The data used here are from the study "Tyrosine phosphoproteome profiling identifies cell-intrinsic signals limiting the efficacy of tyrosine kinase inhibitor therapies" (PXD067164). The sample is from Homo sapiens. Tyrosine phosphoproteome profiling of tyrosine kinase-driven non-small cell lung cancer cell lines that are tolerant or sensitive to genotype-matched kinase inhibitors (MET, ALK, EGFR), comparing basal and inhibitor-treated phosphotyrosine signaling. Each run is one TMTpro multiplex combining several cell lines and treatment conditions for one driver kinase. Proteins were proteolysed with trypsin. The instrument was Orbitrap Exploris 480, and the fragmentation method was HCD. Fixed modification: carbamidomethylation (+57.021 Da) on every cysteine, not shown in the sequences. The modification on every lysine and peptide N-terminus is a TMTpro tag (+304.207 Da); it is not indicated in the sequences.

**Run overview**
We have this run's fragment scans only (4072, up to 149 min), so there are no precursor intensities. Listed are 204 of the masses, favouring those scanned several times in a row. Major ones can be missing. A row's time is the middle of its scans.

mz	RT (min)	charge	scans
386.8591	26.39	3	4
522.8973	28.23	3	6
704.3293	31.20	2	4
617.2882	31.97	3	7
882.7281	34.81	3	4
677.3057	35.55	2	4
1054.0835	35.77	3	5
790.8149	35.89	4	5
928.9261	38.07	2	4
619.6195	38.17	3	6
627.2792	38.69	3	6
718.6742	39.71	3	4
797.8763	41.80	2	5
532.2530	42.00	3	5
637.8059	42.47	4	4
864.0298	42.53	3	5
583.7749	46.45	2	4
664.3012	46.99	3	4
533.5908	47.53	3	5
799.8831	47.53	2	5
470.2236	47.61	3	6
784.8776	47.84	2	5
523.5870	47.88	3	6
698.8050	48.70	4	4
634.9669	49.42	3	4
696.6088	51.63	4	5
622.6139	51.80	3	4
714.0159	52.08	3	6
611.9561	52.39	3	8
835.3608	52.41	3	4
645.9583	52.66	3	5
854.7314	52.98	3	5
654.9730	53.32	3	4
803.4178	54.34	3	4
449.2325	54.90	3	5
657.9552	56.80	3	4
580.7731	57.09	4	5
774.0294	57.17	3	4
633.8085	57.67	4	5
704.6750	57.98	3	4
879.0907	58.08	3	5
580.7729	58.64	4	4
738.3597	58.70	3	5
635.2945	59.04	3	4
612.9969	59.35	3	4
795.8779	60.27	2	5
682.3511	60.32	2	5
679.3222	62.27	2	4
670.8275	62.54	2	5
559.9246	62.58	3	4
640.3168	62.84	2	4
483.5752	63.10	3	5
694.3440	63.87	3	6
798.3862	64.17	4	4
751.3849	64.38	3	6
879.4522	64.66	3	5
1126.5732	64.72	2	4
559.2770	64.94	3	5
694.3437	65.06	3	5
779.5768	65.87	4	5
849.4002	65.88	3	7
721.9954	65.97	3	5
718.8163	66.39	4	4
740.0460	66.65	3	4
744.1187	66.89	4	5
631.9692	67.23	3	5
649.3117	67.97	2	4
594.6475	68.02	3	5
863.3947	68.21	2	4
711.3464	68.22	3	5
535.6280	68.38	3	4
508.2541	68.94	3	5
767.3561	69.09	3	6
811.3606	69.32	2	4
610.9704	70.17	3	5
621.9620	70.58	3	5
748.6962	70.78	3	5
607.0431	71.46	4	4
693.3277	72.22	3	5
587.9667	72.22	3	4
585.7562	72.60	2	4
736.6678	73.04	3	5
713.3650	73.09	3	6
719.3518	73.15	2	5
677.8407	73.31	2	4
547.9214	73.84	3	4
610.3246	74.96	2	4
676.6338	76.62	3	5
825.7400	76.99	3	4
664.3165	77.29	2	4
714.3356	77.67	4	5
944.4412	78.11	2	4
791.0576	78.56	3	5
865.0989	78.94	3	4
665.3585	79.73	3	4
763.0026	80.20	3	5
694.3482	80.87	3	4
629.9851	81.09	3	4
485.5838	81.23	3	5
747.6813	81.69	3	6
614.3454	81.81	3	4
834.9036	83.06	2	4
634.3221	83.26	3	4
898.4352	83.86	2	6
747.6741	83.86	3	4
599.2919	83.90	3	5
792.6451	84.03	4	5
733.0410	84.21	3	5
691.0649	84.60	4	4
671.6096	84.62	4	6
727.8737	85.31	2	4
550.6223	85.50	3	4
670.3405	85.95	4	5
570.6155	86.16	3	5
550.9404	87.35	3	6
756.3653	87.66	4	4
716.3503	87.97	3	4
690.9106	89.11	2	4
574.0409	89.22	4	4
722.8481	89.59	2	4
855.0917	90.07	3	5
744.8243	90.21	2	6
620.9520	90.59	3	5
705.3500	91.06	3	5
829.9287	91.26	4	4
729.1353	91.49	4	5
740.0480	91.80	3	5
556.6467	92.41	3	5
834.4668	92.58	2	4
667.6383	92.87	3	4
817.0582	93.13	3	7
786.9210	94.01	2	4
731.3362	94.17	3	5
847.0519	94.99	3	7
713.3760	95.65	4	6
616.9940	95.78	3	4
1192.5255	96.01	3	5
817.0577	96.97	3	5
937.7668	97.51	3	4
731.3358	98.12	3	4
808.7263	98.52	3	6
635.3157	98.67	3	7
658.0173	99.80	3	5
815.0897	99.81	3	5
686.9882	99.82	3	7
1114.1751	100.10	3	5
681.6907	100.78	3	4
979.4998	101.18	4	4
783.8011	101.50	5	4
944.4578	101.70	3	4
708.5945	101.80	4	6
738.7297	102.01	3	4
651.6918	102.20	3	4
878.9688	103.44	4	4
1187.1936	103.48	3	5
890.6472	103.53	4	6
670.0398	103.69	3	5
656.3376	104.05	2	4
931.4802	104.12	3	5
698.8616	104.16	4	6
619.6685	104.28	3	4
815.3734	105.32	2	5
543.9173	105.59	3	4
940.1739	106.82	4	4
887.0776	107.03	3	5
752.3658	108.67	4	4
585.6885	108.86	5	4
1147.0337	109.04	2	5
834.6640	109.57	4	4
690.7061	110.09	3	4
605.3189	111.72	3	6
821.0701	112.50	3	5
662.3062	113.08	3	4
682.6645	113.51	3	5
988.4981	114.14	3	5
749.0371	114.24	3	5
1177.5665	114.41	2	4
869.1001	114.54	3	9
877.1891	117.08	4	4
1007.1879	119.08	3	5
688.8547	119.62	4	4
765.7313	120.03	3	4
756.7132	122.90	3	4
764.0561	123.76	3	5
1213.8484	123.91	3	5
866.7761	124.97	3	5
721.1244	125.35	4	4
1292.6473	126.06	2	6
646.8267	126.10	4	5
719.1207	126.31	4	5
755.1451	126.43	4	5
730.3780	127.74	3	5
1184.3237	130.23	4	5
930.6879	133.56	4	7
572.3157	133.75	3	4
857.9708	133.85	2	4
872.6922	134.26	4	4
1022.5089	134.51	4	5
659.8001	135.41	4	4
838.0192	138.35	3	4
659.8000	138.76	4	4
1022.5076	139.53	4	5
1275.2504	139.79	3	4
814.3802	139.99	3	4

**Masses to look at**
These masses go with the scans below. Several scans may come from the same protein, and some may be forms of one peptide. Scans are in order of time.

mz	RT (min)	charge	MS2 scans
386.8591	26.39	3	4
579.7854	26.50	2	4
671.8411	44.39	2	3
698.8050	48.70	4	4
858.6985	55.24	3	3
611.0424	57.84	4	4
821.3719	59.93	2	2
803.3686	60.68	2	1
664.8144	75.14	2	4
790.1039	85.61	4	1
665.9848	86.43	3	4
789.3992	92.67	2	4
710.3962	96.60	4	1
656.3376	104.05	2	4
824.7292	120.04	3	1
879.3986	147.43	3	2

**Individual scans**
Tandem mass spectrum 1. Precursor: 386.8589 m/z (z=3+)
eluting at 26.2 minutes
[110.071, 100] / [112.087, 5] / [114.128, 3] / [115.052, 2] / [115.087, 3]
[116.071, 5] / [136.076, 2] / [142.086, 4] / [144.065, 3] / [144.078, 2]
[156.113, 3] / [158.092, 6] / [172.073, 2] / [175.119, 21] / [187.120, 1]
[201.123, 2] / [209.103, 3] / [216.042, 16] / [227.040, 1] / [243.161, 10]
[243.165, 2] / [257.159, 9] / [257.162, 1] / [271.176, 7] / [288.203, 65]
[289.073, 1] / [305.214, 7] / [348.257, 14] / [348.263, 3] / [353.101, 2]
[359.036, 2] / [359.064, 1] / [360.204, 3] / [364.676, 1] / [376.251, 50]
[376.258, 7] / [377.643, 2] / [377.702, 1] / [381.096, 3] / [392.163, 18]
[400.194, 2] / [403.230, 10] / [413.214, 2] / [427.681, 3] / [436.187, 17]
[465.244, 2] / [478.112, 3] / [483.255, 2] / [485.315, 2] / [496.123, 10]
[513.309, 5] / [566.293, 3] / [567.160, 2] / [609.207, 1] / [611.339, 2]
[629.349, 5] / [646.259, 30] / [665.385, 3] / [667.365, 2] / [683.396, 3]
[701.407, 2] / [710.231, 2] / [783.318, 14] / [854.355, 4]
Identified fragments:
y1 +R	175.12
y2 +L	288.20
y6	783.32
y6²⁺	392.16
b1 +A	376.25
y1-NH3	158.09
y2-NH3	271.18
a1	348.26
int. CS(ph)PA	496.12
R-NH3 immonium	112.09
cleaved tag	305.21
Putative peptide: ACS(ph)PALR 0.30; alternatively CAPAS(ph)IR 0.20; alternatively none of these 0.50

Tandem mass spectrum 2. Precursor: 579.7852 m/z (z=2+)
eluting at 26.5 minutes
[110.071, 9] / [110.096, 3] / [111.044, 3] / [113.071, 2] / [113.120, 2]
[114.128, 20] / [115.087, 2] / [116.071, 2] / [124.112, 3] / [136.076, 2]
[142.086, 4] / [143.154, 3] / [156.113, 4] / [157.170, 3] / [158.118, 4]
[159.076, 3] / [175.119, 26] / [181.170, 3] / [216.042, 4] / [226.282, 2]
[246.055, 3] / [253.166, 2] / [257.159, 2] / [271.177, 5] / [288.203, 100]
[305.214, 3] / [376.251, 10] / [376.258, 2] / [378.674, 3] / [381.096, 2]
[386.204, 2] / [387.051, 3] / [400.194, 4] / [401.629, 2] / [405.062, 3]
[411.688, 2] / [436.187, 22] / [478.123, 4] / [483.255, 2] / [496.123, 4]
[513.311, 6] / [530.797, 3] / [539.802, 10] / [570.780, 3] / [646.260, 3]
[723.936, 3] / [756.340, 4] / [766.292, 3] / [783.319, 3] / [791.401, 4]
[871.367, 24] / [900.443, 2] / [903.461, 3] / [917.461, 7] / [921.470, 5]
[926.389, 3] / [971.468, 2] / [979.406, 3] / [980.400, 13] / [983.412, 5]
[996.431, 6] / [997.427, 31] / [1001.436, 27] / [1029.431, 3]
Identified fragments:
y1 +R	175.12
y2 +L	288.20
y6	783.32
b1 +A	376.25
b5	871.37
y2-NH3	271.18
y6-NH3	766.29
precursor-H3PO4²⁺	530.80
precursor-H2O²⁺	570.78
int. CS(ph)PA	496.12
cleaved tag	305.21
Putative peptide: ACS(ph)PALR 0.75; alternatively none of these 0.25

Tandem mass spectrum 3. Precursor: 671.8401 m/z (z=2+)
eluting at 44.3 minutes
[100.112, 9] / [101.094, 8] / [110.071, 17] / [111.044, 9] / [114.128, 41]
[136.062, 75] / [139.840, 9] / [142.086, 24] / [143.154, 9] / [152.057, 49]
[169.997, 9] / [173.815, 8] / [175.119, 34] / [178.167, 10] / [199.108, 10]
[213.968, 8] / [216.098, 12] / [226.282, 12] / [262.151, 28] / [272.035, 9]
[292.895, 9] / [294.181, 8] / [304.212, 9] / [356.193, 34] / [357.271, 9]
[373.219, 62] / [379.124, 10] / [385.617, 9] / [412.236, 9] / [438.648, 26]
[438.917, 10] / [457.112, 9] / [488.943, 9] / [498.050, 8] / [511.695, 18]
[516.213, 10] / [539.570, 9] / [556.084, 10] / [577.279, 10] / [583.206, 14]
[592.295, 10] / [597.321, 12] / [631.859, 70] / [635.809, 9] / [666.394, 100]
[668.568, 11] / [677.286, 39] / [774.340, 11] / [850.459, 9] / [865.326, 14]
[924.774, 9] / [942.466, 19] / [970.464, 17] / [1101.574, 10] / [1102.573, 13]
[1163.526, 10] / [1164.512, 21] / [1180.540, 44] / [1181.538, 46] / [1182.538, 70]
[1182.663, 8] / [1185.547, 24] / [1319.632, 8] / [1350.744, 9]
Identified fragments:
y1 +R	175.12
y3 +PT	373.22
y6 +PPV	666.39
b2 +Y(ph)E	677.29
b3 +P	774.34
b5 +PV	970.46
y3-NH3	356.19
a5	942.47
int. PPV	294.18
Putative peptide: Y(ph)EPPVPTR 0.95

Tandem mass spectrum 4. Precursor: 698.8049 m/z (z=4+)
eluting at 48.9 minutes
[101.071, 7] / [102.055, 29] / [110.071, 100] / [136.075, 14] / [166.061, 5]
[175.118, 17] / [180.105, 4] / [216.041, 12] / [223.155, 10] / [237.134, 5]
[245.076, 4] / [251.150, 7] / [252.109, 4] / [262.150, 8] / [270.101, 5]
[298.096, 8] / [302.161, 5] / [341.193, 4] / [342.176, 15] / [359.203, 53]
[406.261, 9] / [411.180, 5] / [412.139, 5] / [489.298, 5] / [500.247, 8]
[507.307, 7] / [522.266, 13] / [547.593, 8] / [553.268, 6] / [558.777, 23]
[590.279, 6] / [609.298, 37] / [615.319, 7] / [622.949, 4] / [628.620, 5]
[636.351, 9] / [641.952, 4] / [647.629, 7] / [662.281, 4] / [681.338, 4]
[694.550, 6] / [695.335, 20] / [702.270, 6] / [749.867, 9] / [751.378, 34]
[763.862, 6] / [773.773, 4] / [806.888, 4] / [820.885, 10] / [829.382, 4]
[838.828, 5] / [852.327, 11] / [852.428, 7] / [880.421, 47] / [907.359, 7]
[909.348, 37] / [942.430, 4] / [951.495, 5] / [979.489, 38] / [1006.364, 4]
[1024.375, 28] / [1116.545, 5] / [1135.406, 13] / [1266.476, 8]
Identified fragments:
y1 +R	175.12
y2 +S	262.15
y3 +P	359.20
y3²⁺	180.11
y4 +Y	522.27
y5 +S	609.30
y6 +Y(ph)	852.33
y7 +G	909.35
y8 +D	1024.38
y10 +NQ	1266.48
y11²⁺ +H	702.27
y13²⁺ +IC	838.83
y14²⁺ +H	907.36
b1 +T	406.26
b2 +T	507.31
b3 +E	636.35
b4 +D	751.38
b5 +E	880.42
b6 +V	979.49
b7 +H	1116.55
b7²⁺	558.78
b8²⁺ +I	615.32
b9²⁺ +C	695.34
b10²⁺ +H	763.86
b11²⁺ +N	820.89
b11³⁺	547.59
b12³⁺ +Q	590.28
b13²⁺ +D	942.43
b13³⁺	628.62
b14³⁺ +G	647.63
y3-H2O	341.19
y3-NH3	342.18
y8-H2O	1006.36
y9-NH3	1135.41
y12-NH3²⁺	773.77
b2-H2O	489.30
a5	852.43
a6	951.50
precursor-NH3⁴⁺	694.55
int. HI-CO	223.16
int. VH	237.13
int. ED	245.08
int. HI	251.15
int. HN	252.11
int. CH-CO	270.10
int. CH	298.10
int. HIC	411.18
int. CHN	412.14
Q immonium	101.07
E immonium	102.06
H immonium	110.07
Y immonium	136.08
Y(ph) immonium	216.04
Putative peptide: TTEDEVHICHNQDGY(ph)SYPSR 0.99

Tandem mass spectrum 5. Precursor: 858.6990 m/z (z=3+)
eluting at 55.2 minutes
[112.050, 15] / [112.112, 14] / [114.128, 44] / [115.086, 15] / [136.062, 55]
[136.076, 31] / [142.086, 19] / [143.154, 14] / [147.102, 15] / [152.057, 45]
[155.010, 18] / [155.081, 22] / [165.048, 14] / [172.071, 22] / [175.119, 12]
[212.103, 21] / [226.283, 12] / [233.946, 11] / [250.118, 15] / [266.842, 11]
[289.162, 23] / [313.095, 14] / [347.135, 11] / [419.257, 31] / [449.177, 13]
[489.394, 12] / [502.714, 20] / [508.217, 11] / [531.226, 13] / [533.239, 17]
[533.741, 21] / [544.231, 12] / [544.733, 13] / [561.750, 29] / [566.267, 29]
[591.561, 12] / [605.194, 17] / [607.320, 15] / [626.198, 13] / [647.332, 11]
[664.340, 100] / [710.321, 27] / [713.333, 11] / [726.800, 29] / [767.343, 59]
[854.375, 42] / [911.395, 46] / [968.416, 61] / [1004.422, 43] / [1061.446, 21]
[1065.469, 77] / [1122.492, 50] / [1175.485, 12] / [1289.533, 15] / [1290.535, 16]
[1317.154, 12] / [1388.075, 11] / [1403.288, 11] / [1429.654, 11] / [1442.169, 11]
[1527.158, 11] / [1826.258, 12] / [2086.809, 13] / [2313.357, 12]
Identified fragments:
y1 +R	175.12
y3 +GG	289.16
y6 +GGY	566.27
y8 +GS	710.32
y9 +G	767.34
y10 +S	854.38
y11 +G	911.40
y12 +G	968.42
y13 +P	1065.47
y13²⁺	533.24
y14 +G	1122.49
y14²⁺	561.75
b1 +N	419.26
b3 +MG	607.32
b4 +G	664.34
b6 +PY(ph)	1004.42
b7 +G	1061.45
b9 +GG	1175.49
b10 +N	1289.53
int. GP	155.08
int. GN	172.07
int. GGP	212.10
int. PY(ph)GGGN	626.20
Y immonium	136.08
y13²⁺ iso1	533.74
b10 iso1	1290.54
Putative peptide: NMGGPY(ph)GGGNYGPGGSGGSGGYGGR 0.99

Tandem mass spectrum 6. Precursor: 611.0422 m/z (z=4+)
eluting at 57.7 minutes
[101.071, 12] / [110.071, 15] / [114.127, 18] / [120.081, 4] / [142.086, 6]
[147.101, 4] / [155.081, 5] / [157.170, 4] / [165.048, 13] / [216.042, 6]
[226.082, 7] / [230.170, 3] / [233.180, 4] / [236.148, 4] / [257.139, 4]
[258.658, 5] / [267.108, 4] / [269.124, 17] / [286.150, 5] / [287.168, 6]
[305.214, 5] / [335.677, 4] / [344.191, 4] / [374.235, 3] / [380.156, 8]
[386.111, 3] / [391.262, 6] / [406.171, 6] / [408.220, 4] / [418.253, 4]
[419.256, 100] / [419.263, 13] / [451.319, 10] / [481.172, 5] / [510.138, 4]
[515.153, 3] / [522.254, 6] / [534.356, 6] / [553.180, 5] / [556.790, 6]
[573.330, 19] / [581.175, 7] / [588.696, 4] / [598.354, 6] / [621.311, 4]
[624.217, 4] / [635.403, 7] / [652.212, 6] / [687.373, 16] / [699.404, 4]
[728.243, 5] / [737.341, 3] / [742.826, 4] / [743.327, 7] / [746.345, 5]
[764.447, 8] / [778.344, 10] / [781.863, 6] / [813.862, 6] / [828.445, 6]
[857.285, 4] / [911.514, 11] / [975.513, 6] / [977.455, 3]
Identified fragments:
y1 +K	451.32
y2 +M(ox)	598.35
y3 +T	699.40
y4 +E	828.45
y5 +F	975.51
y6²⁺ +H	556.79
y7²⁺ +E	621.31
y8²⁺ +Y(ph)	742.83
y9²⁺ +A	778.34
y10²⁺ +A	813.86
b1 +N	419.26
b3 +PG	573.33
b4 +N	687.37
y2-CH4SO	534.36
y3-CH4SO	635.40
y4-CH4SO	764.45
y5-CH4SO	911.51
y9-CH4SO²⁺	746.35
y10-CH4SO²⁺	781.86
a1	391.26
int. PG	155.08
int. EH	267.11
int. PGN	269.12
int. AAY(ph)	386.11
int. Y(ph)EH	510.14
int. AAY(ph)E	515.15
int. AY(ph)EH	581.18
Q immonium	101.07
H immonium	110.07
F immonium	120.08
Y(ph) immonium	216.04
cleaved tag	305.21
y8²⁺ iso1	743.33
Putative peptide: NPGNQAAY(ph)EHFETM(ox)K 0.99

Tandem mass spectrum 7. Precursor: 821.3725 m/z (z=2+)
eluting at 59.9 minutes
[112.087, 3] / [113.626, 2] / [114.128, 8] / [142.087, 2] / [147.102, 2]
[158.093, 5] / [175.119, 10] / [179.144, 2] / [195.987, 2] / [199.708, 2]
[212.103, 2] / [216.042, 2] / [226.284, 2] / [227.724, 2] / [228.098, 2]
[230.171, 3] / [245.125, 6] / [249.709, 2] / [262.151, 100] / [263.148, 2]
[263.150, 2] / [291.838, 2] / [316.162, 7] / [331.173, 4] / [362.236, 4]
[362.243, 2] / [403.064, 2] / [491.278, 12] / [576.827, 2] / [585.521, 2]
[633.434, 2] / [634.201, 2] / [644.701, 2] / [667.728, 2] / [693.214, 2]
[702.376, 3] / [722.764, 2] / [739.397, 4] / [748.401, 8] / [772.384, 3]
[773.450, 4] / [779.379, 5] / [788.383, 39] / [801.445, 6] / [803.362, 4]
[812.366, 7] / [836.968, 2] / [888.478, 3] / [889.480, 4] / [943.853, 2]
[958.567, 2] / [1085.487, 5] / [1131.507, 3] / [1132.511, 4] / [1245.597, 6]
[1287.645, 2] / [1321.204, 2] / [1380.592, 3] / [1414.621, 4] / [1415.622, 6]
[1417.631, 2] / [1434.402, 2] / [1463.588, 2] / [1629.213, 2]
Identified fragments:
y1 +R	175.12
y2 +S	262.15
b1 +G	362.24
b9	1380.59
y1-NH3	158.09
y2-NH3	245.13
precursor-H3PO4²⁺	772.38
precursor-H2O²⁺	812.37
int. SRS	331.17
R-NH3 immonium	112.09
Putative peptide: GT(ph)QADLS(ph)SRSR 0.35; alternatively GTQADLS(ph)S(ph)RSR 0.35; alternatively GT(ph)QADLSS(ph)RSR 0.20

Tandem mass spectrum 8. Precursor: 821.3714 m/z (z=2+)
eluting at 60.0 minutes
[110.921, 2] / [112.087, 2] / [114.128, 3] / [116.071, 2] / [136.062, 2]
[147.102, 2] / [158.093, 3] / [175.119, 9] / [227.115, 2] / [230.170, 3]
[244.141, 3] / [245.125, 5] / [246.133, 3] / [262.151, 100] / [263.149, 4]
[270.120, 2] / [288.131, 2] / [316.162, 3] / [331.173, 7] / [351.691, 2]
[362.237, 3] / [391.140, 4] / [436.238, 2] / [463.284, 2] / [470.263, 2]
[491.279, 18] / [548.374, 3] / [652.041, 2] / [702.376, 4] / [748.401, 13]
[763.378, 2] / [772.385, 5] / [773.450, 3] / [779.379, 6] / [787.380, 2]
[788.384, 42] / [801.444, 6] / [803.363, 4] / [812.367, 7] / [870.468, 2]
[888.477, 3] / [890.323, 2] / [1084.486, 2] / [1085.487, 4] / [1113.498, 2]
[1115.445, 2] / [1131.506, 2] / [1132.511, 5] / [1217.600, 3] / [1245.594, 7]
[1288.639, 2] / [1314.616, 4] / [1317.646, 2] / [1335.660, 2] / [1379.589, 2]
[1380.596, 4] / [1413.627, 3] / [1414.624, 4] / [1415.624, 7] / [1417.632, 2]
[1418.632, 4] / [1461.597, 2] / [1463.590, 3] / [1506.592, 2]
Identified fragments:
y1 +R	175.12
y2 +S	262.15
b1 +G	362.24
b2 +T	463.28
b9	1380.60
y1-NH3	158.09
y2-H2O	244.14
y2-NH3	245.13
precursor-H3PO4²⁺	772.39
precursor-H2O²⁺	812.37
R-NH3 immonium	112.09
Putative peptide: GTQADLS(ph)S(ph)RSR 0.65; alternatively GTQADLS(ph)SRS(ph)R 0.10; alternatively GTQADLSS(ph)RS(ph)R 0.05; alternatively GT(ph)QADLS(ph)SRSR 0.05

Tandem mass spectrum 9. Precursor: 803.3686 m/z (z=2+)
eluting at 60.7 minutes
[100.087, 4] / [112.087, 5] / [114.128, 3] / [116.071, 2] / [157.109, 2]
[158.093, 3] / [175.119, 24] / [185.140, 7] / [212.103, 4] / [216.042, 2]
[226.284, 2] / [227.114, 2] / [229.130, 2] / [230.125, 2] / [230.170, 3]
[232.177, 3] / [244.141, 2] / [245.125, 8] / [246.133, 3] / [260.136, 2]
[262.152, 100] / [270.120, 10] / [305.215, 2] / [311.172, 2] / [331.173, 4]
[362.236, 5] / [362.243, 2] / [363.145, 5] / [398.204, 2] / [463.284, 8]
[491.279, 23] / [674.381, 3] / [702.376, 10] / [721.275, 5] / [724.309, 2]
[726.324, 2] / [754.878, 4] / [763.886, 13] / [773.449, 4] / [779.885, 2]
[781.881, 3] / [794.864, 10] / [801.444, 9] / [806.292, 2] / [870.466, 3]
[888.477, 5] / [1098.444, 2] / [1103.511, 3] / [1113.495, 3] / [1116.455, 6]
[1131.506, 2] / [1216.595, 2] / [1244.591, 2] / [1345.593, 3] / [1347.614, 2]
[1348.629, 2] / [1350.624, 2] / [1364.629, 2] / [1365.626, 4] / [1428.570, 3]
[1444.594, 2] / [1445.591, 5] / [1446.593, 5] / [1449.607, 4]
Identified fragments: no assignments
Putative peptide: no reliable match

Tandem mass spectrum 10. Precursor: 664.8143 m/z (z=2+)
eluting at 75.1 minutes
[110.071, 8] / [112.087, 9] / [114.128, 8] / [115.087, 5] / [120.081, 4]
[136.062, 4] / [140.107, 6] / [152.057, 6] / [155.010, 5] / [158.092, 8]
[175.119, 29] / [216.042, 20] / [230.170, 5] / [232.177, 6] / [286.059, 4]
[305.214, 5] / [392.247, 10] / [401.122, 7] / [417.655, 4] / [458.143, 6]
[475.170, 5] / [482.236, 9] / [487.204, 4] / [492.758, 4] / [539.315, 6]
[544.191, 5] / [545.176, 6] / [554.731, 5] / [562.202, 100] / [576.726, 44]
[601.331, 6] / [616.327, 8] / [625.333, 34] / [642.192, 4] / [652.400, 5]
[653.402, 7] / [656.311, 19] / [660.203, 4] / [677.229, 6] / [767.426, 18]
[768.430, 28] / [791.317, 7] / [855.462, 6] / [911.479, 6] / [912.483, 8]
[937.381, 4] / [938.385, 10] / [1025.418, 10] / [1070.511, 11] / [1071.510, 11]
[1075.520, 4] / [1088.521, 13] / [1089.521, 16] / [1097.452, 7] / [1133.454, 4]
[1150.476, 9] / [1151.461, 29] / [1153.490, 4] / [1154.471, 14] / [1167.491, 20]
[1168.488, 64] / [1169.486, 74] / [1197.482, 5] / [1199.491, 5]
Identified fragments:
y1 +R	175.12
y3 +GY(ph)	475.17
y4 +S	562.20
y5 +D	677.23
y7 +FL	937.38
b1 +S	392.25
b2 +F	539.32
b3 +L	652.40
b4 +D	767.43
b6 +SG	911.48
y1-NH3	158.09
y2-NH3	401.12
y3-NH3	458.14
y4-H2O	544.19
y4-NH3	545.18
y5-NH3	660.20
R-NH3 immonium	112.09
F immonium	120.08
Y(ph) immonium	216.04
cleaved tag	305.21
Putative peptide: SFLDSGY(ph)R 0.99

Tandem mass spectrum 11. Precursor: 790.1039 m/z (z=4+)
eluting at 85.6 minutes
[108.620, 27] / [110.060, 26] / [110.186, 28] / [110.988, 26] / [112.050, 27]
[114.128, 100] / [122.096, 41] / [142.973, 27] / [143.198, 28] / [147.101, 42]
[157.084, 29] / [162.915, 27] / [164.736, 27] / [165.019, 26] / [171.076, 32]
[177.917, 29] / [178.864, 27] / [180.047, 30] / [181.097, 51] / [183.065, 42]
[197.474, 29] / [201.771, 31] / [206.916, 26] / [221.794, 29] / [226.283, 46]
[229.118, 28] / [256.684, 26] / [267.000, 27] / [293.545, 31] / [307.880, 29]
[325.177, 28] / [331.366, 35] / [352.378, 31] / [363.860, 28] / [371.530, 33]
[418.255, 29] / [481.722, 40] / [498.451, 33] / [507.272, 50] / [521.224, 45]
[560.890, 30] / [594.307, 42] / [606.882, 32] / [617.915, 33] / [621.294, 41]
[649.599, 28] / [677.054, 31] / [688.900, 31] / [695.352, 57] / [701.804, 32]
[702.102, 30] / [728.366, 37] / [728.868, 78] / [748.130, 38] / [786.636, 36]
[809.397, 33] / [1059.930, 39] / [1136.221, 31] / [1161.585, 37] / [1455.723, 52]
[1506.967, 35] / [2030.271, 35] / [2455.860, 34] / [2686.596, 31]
Identified fragments: no assignments
Putative peptide: no confident match

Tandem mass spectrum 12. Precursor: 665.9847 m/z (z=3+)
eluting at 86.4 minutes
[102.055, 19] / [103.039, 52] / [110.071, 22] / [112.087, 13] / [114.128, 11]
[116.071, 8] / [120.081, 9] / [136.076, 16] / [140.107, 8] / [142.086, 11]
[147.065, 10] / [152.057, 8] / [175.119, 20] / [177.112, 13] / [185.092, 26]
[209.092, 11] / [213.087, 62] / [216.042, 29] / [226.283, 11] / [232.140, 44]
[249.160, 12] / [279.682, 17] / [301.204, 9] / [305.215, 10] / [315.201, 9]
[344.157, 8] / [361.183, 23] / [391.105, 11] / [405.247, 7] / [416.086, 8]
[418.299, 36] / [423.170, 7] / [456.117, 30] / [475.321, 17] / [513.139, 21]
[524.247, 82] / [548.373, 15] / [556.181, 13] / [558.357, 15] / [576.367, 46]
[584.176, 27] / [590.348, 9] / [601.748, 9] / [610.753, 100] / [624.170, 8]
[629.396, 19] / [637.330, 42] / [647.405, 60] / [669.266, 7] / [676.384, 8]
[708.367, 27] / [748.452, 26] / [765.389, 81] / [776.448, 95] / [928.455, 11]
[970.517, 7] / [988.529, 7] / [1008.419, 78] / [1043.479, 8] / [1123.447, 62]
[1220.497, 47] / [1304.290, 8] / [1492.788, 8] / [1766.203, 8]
Identified fragments:
y1 +R	175.12
y2 +G	232.14
y3 +E	361.18
y4 +Y	524.25
y5 +L	637.33
y6 +A	708.37
y7 +G	765.39
y8 +Y(ph)	1008.42
y9 +D	1123.45
y10 +P	1220.50
y10²⁺	610.75
b1 +I	418.30
b2 +G	475.32
b3 +T	576.37
b4 +A	647.41
b5 +E	776.45
b7 +PD	988.53
y3-NH3	344.16
y10-H2O²⁺	601.75
b3-H2O	558.36
b4-H2O	629.40
b7-H2O	970.52
a3	548.37
a5	748.45
int. PD-CO	185.09
int. PD	213.09
int. DY(ph)G	416.09
int. PDY(ph)	456.12
int. PDY(ph)G	513.14
int. PDY(ph)GA	584.18
E immonium	102.06
R-NH3 immonium	112.09
Y immonium	136.08
Y(ph) immonium	216.04
cleaved tag	305.22
Putative peptide: IGTAEPDY(ph)GALYEGR 0.99

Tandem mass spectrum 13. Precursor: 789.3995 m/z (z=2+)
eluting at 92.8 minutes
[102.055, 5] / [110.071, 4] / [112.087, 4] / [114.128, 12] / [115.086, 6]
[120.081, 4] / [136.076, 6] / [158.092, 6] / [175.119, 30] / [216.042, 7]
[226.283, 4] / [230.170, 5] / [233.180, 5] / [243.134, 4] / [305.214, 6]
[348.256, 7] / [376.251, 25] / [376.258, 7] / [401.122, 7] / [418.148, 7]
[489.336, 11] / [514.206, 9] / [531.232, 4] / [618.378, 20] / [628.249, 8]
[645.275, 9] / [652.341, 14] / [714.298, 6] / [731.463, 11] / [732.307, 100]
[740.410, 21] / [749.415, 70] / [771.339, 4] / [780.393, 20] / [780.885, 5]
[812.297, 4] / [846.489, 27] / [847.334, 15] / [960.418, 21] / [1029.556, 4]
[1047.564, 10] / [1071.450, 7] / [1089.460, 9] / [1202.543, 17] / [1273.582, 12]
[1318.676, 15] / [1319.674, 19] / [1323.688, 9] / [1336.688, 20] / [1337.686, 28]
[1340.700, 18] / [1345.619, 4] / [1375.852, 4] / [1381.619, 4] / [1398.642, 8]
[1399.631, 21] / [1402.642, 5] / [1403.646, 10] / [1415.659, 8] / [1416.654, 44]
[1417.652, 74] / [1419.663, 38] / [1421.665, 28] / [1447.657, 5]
Identified fragments:
y1 +R	175.12
y2 +Y(ph)	418.15
y3 +L	531.23
y4 +N	645.28
y5 +S	732.31
y6 +D	847.33
y7 +L	960.42
y8 +E	1089.46
y9 +L	1202.54
b1 +A	376.25
b2 +L	489.34
b3 +E	618.38
b4 +L	731.46
b5 +D	846.49
b7 +SN	1047.56
y1-NH3	158.09
y2-NH3	401.12
y3-NH3	514.21
y4-NH3	628.25
y5-H2O	714.30
y8-H2O	1071.45
b7-H2O	1029.56
a1	348.26
precursor-H3PO4²⁺	740.41
precursor-H2O²⁺	780.39
precursor-NH3²⁺	780.89
int. LE	243.13
E immonium	102.06
R-NH3 immonium	112.09
Y immonium	136.08
Y(ph) immonium	216.04
cleaved tag	305.21
Putative peptide: ALELDSNLY(ph)R 0.99

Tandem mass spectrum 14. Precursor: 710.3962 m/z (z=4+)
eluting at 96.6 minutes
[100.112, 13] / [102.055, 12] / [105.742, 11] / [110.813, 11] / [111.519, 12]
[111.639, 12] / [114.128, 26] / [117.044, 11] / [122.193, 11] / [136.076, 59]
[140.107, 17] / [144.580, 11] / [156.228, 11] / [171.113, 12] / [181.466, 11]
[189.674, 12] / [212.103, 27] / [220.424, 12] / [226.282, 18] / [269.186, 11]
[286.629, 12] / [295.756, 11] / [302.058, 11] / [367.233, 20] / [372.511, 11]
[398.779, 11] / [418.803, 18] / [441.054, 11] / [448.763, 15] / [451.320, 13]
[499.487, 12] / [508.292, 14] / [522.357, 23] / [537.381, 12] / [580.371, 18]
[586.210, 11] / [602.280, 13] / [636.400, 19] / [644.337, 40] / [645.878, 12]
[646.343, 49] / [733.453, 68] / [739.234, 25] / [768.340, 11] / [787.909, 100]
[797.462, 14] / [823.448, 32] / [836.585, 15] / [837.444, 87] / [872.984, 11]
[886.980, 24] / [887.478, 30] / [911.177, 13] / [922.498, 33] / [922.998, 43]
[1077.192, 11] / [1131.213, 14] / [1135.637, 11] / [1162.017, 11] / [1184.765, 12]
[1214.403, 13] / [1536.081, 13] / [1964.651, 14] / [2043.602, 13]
Identified fragments:
y1 +K	451.32
y2 +A	522.36
y3 +N	636.40
y4 +P	733.45
y4²⁺	367.23
y5²⁺ +Y	448.76
b2 +VK	836.59
b5²⁺ +PPE	580.37
b8²⁺ +GY(ph)D	787.91
b9²⁺ +V	837.44
b10²⁺ +V	886.98
b11²⁺ +A	922.50
int. PPEGY(ph)D	739.23
E immonium	102.06
Y immonium	136.08
b10²⁺ iso1	887.48
b11²⁺ iso1	923.00
Putative peptide: VKPPEGY(ph)DVVAVYPNAK 0.99

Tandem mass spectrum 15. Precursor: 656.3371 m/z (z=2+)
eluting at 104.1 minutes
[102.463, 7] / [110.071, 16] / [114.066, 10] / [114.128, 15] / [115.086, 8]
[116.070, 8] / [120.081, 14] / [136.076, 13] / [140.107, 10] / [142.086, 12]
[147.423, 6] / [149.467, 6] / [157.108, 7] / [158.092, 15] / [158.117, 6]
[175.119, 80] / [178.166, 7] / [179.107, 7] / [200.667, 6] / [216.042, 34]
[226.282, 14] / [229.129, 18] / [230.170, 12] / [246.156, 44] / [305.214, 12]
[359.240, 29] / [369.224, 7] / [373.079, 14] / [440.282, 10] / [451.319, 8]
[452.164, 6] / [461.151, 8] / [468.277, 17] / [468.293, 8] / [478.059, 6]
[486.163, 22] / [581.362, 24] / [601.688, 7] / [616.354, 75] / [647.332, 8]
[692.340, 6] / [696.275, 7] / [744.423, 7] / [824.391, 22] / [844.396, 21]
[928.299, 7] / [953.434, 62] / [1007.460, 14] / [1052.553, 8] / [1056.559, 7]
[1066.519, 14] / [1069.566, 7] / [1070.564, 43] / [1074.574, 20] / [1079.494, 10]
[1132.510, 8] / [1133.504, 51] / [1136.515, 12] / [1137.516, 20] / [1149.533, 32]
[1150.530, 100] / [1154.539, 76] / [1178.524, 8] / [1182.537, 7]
Identified fragments:
y1 +R	175.12
y2 +A	246.16
y3 +I	359.24
y6 +LY(ph)E	844.40
b1 +Y	468.28
b2 +L	581.36
b3 +Y(ph)	824.39
b4 +E	953.43
b5 +I	1066.52
y1-H2O	157.11
y1-NH3	158.09
y2-NH3	229.13
a1	440.28
precursor-H2O²⁺	647.33
int. LY(ph)E	486.16
Y immonium	136.08
Y(ph) immonium	216.04
cleaved tag	305.21
Putative peptide: YLY(ph)EIAR 0.99

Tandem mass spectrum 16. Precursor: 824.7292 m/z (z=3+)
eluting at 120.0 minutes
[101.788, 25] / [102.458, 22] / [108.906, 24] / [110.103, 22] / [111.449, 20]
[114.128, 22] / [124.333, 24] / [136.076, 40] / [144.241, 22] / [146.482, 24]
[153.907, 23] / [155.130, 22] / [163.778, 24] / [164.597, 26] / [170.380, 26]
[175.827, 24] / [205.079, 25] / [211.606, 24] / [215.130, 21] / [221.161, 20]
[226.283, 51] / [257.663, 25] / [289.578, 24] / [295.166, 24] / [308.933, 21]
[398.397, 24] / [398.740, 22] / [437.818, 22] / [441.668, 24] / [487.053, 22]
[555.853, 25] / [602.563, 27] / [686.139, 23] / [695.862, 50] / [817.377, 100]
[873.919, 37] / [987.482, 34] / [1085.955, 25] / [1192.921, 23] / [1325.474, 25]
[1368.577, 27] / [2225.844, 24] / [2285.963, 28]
Identified fragments:
y2 +YL	295.17
b10²⁺	695.86
b11²⁺ +Y(ph)	817.38
b12²⁺ +L	873.92
b14²⁺ +IN	987.48
Y immonium	136.08
Putative peptide: ARPITSEESDY(ph)LINGM(ox)YL 0.90

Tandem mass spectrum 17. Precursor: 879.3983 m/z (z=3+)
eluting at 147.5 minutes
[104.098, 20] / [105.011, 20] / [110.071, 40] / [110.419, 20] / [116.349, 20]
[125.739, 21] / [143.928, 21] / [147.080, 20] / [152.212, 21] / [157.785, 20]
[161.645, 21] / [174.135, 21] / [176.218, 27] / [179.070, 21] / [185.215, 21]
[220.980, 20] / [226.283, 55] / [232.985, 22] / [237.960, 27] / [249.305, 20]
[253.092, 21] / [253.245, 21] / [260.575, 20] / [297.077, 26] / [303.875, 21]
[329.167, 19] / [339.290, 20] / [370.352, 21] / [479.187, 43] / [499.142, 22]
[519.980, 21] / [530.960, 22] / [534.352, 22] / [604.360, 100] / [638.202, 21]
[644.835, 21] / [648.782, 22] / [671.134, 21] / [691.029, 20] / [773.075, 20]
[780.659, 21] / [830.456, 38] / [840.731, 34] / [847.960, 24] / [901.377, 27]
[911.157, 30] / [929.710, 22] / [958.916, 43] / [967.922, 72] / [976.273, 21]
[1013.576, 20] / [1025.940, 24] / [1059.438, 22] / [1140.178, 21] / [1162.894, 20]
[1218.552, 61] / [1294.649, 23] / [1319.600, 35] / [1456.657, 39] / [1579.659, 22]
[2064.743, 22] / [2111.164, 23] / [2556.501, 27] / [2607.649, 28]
Identified fragments: no assignments
Putative peptide: not identified

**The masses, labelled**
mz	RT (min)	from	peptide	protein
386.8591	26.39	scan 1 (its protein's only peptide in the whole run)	ACS(ph)PALR (only a guess)	GPAT2, if the peptide is right (rests on one peptide)
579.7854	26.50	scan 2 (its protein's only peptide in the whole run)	ACS(ph)PALR (uncertain)	GPAT2, if the peptide is right (rests on one peptide)
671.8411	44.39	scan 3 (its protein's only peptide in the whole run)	Y(ph)EPPVPTR	PSMC1 (rests on one peptide)
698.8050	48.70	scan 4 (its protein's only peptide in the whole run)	TTEDEVHICHNQDGY(ph)SYPSR	LDLR (rests on one peptide)
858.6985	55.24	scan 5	NMGGPY(ph)GGGNYGPGGSGGSGGYGGR	HNRNPA2B1
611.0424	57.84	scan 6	NPGNQAAY(ph)EHFETM(ox)K	VCL
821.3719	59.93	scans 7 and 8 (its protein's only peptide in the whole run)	GTQADLS(ph)S(ph)RSR (site uncertain)	FAM27D1 (rests on one peptide)
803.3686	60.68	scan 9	unknown	-
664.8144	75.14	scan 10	SFLDSGY(ph)R	VCL
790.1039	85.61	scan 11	unknown	-
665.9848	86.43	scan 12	IGTAEPDY(ph)GALYEGR	PLCG1
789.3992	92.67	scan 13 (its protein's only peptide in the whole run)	ALELDSNLY(ph)R	MYH9 (rests on one peptide)
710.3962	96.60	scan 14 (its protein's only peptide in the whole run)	VKPPEGY(ph)DVVAVYPNAK	PDLIM4 (rests on one peptide)
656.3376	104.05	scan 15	YLY(ph)EIAR	ALB of Bos taurus, a contaminant
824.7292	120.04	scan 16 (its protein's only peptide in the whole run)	ARPITSEESDY(ph)LINGM(ox)YL	LRP11 (rests on one peptide)
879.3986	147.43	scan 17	unknown	-

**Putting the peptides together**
- Scans 6 and 10: 2 peptides of Vinculin (VCL, P18206). These scans cover residues 685-699 and 816-823 of its 1134 residues.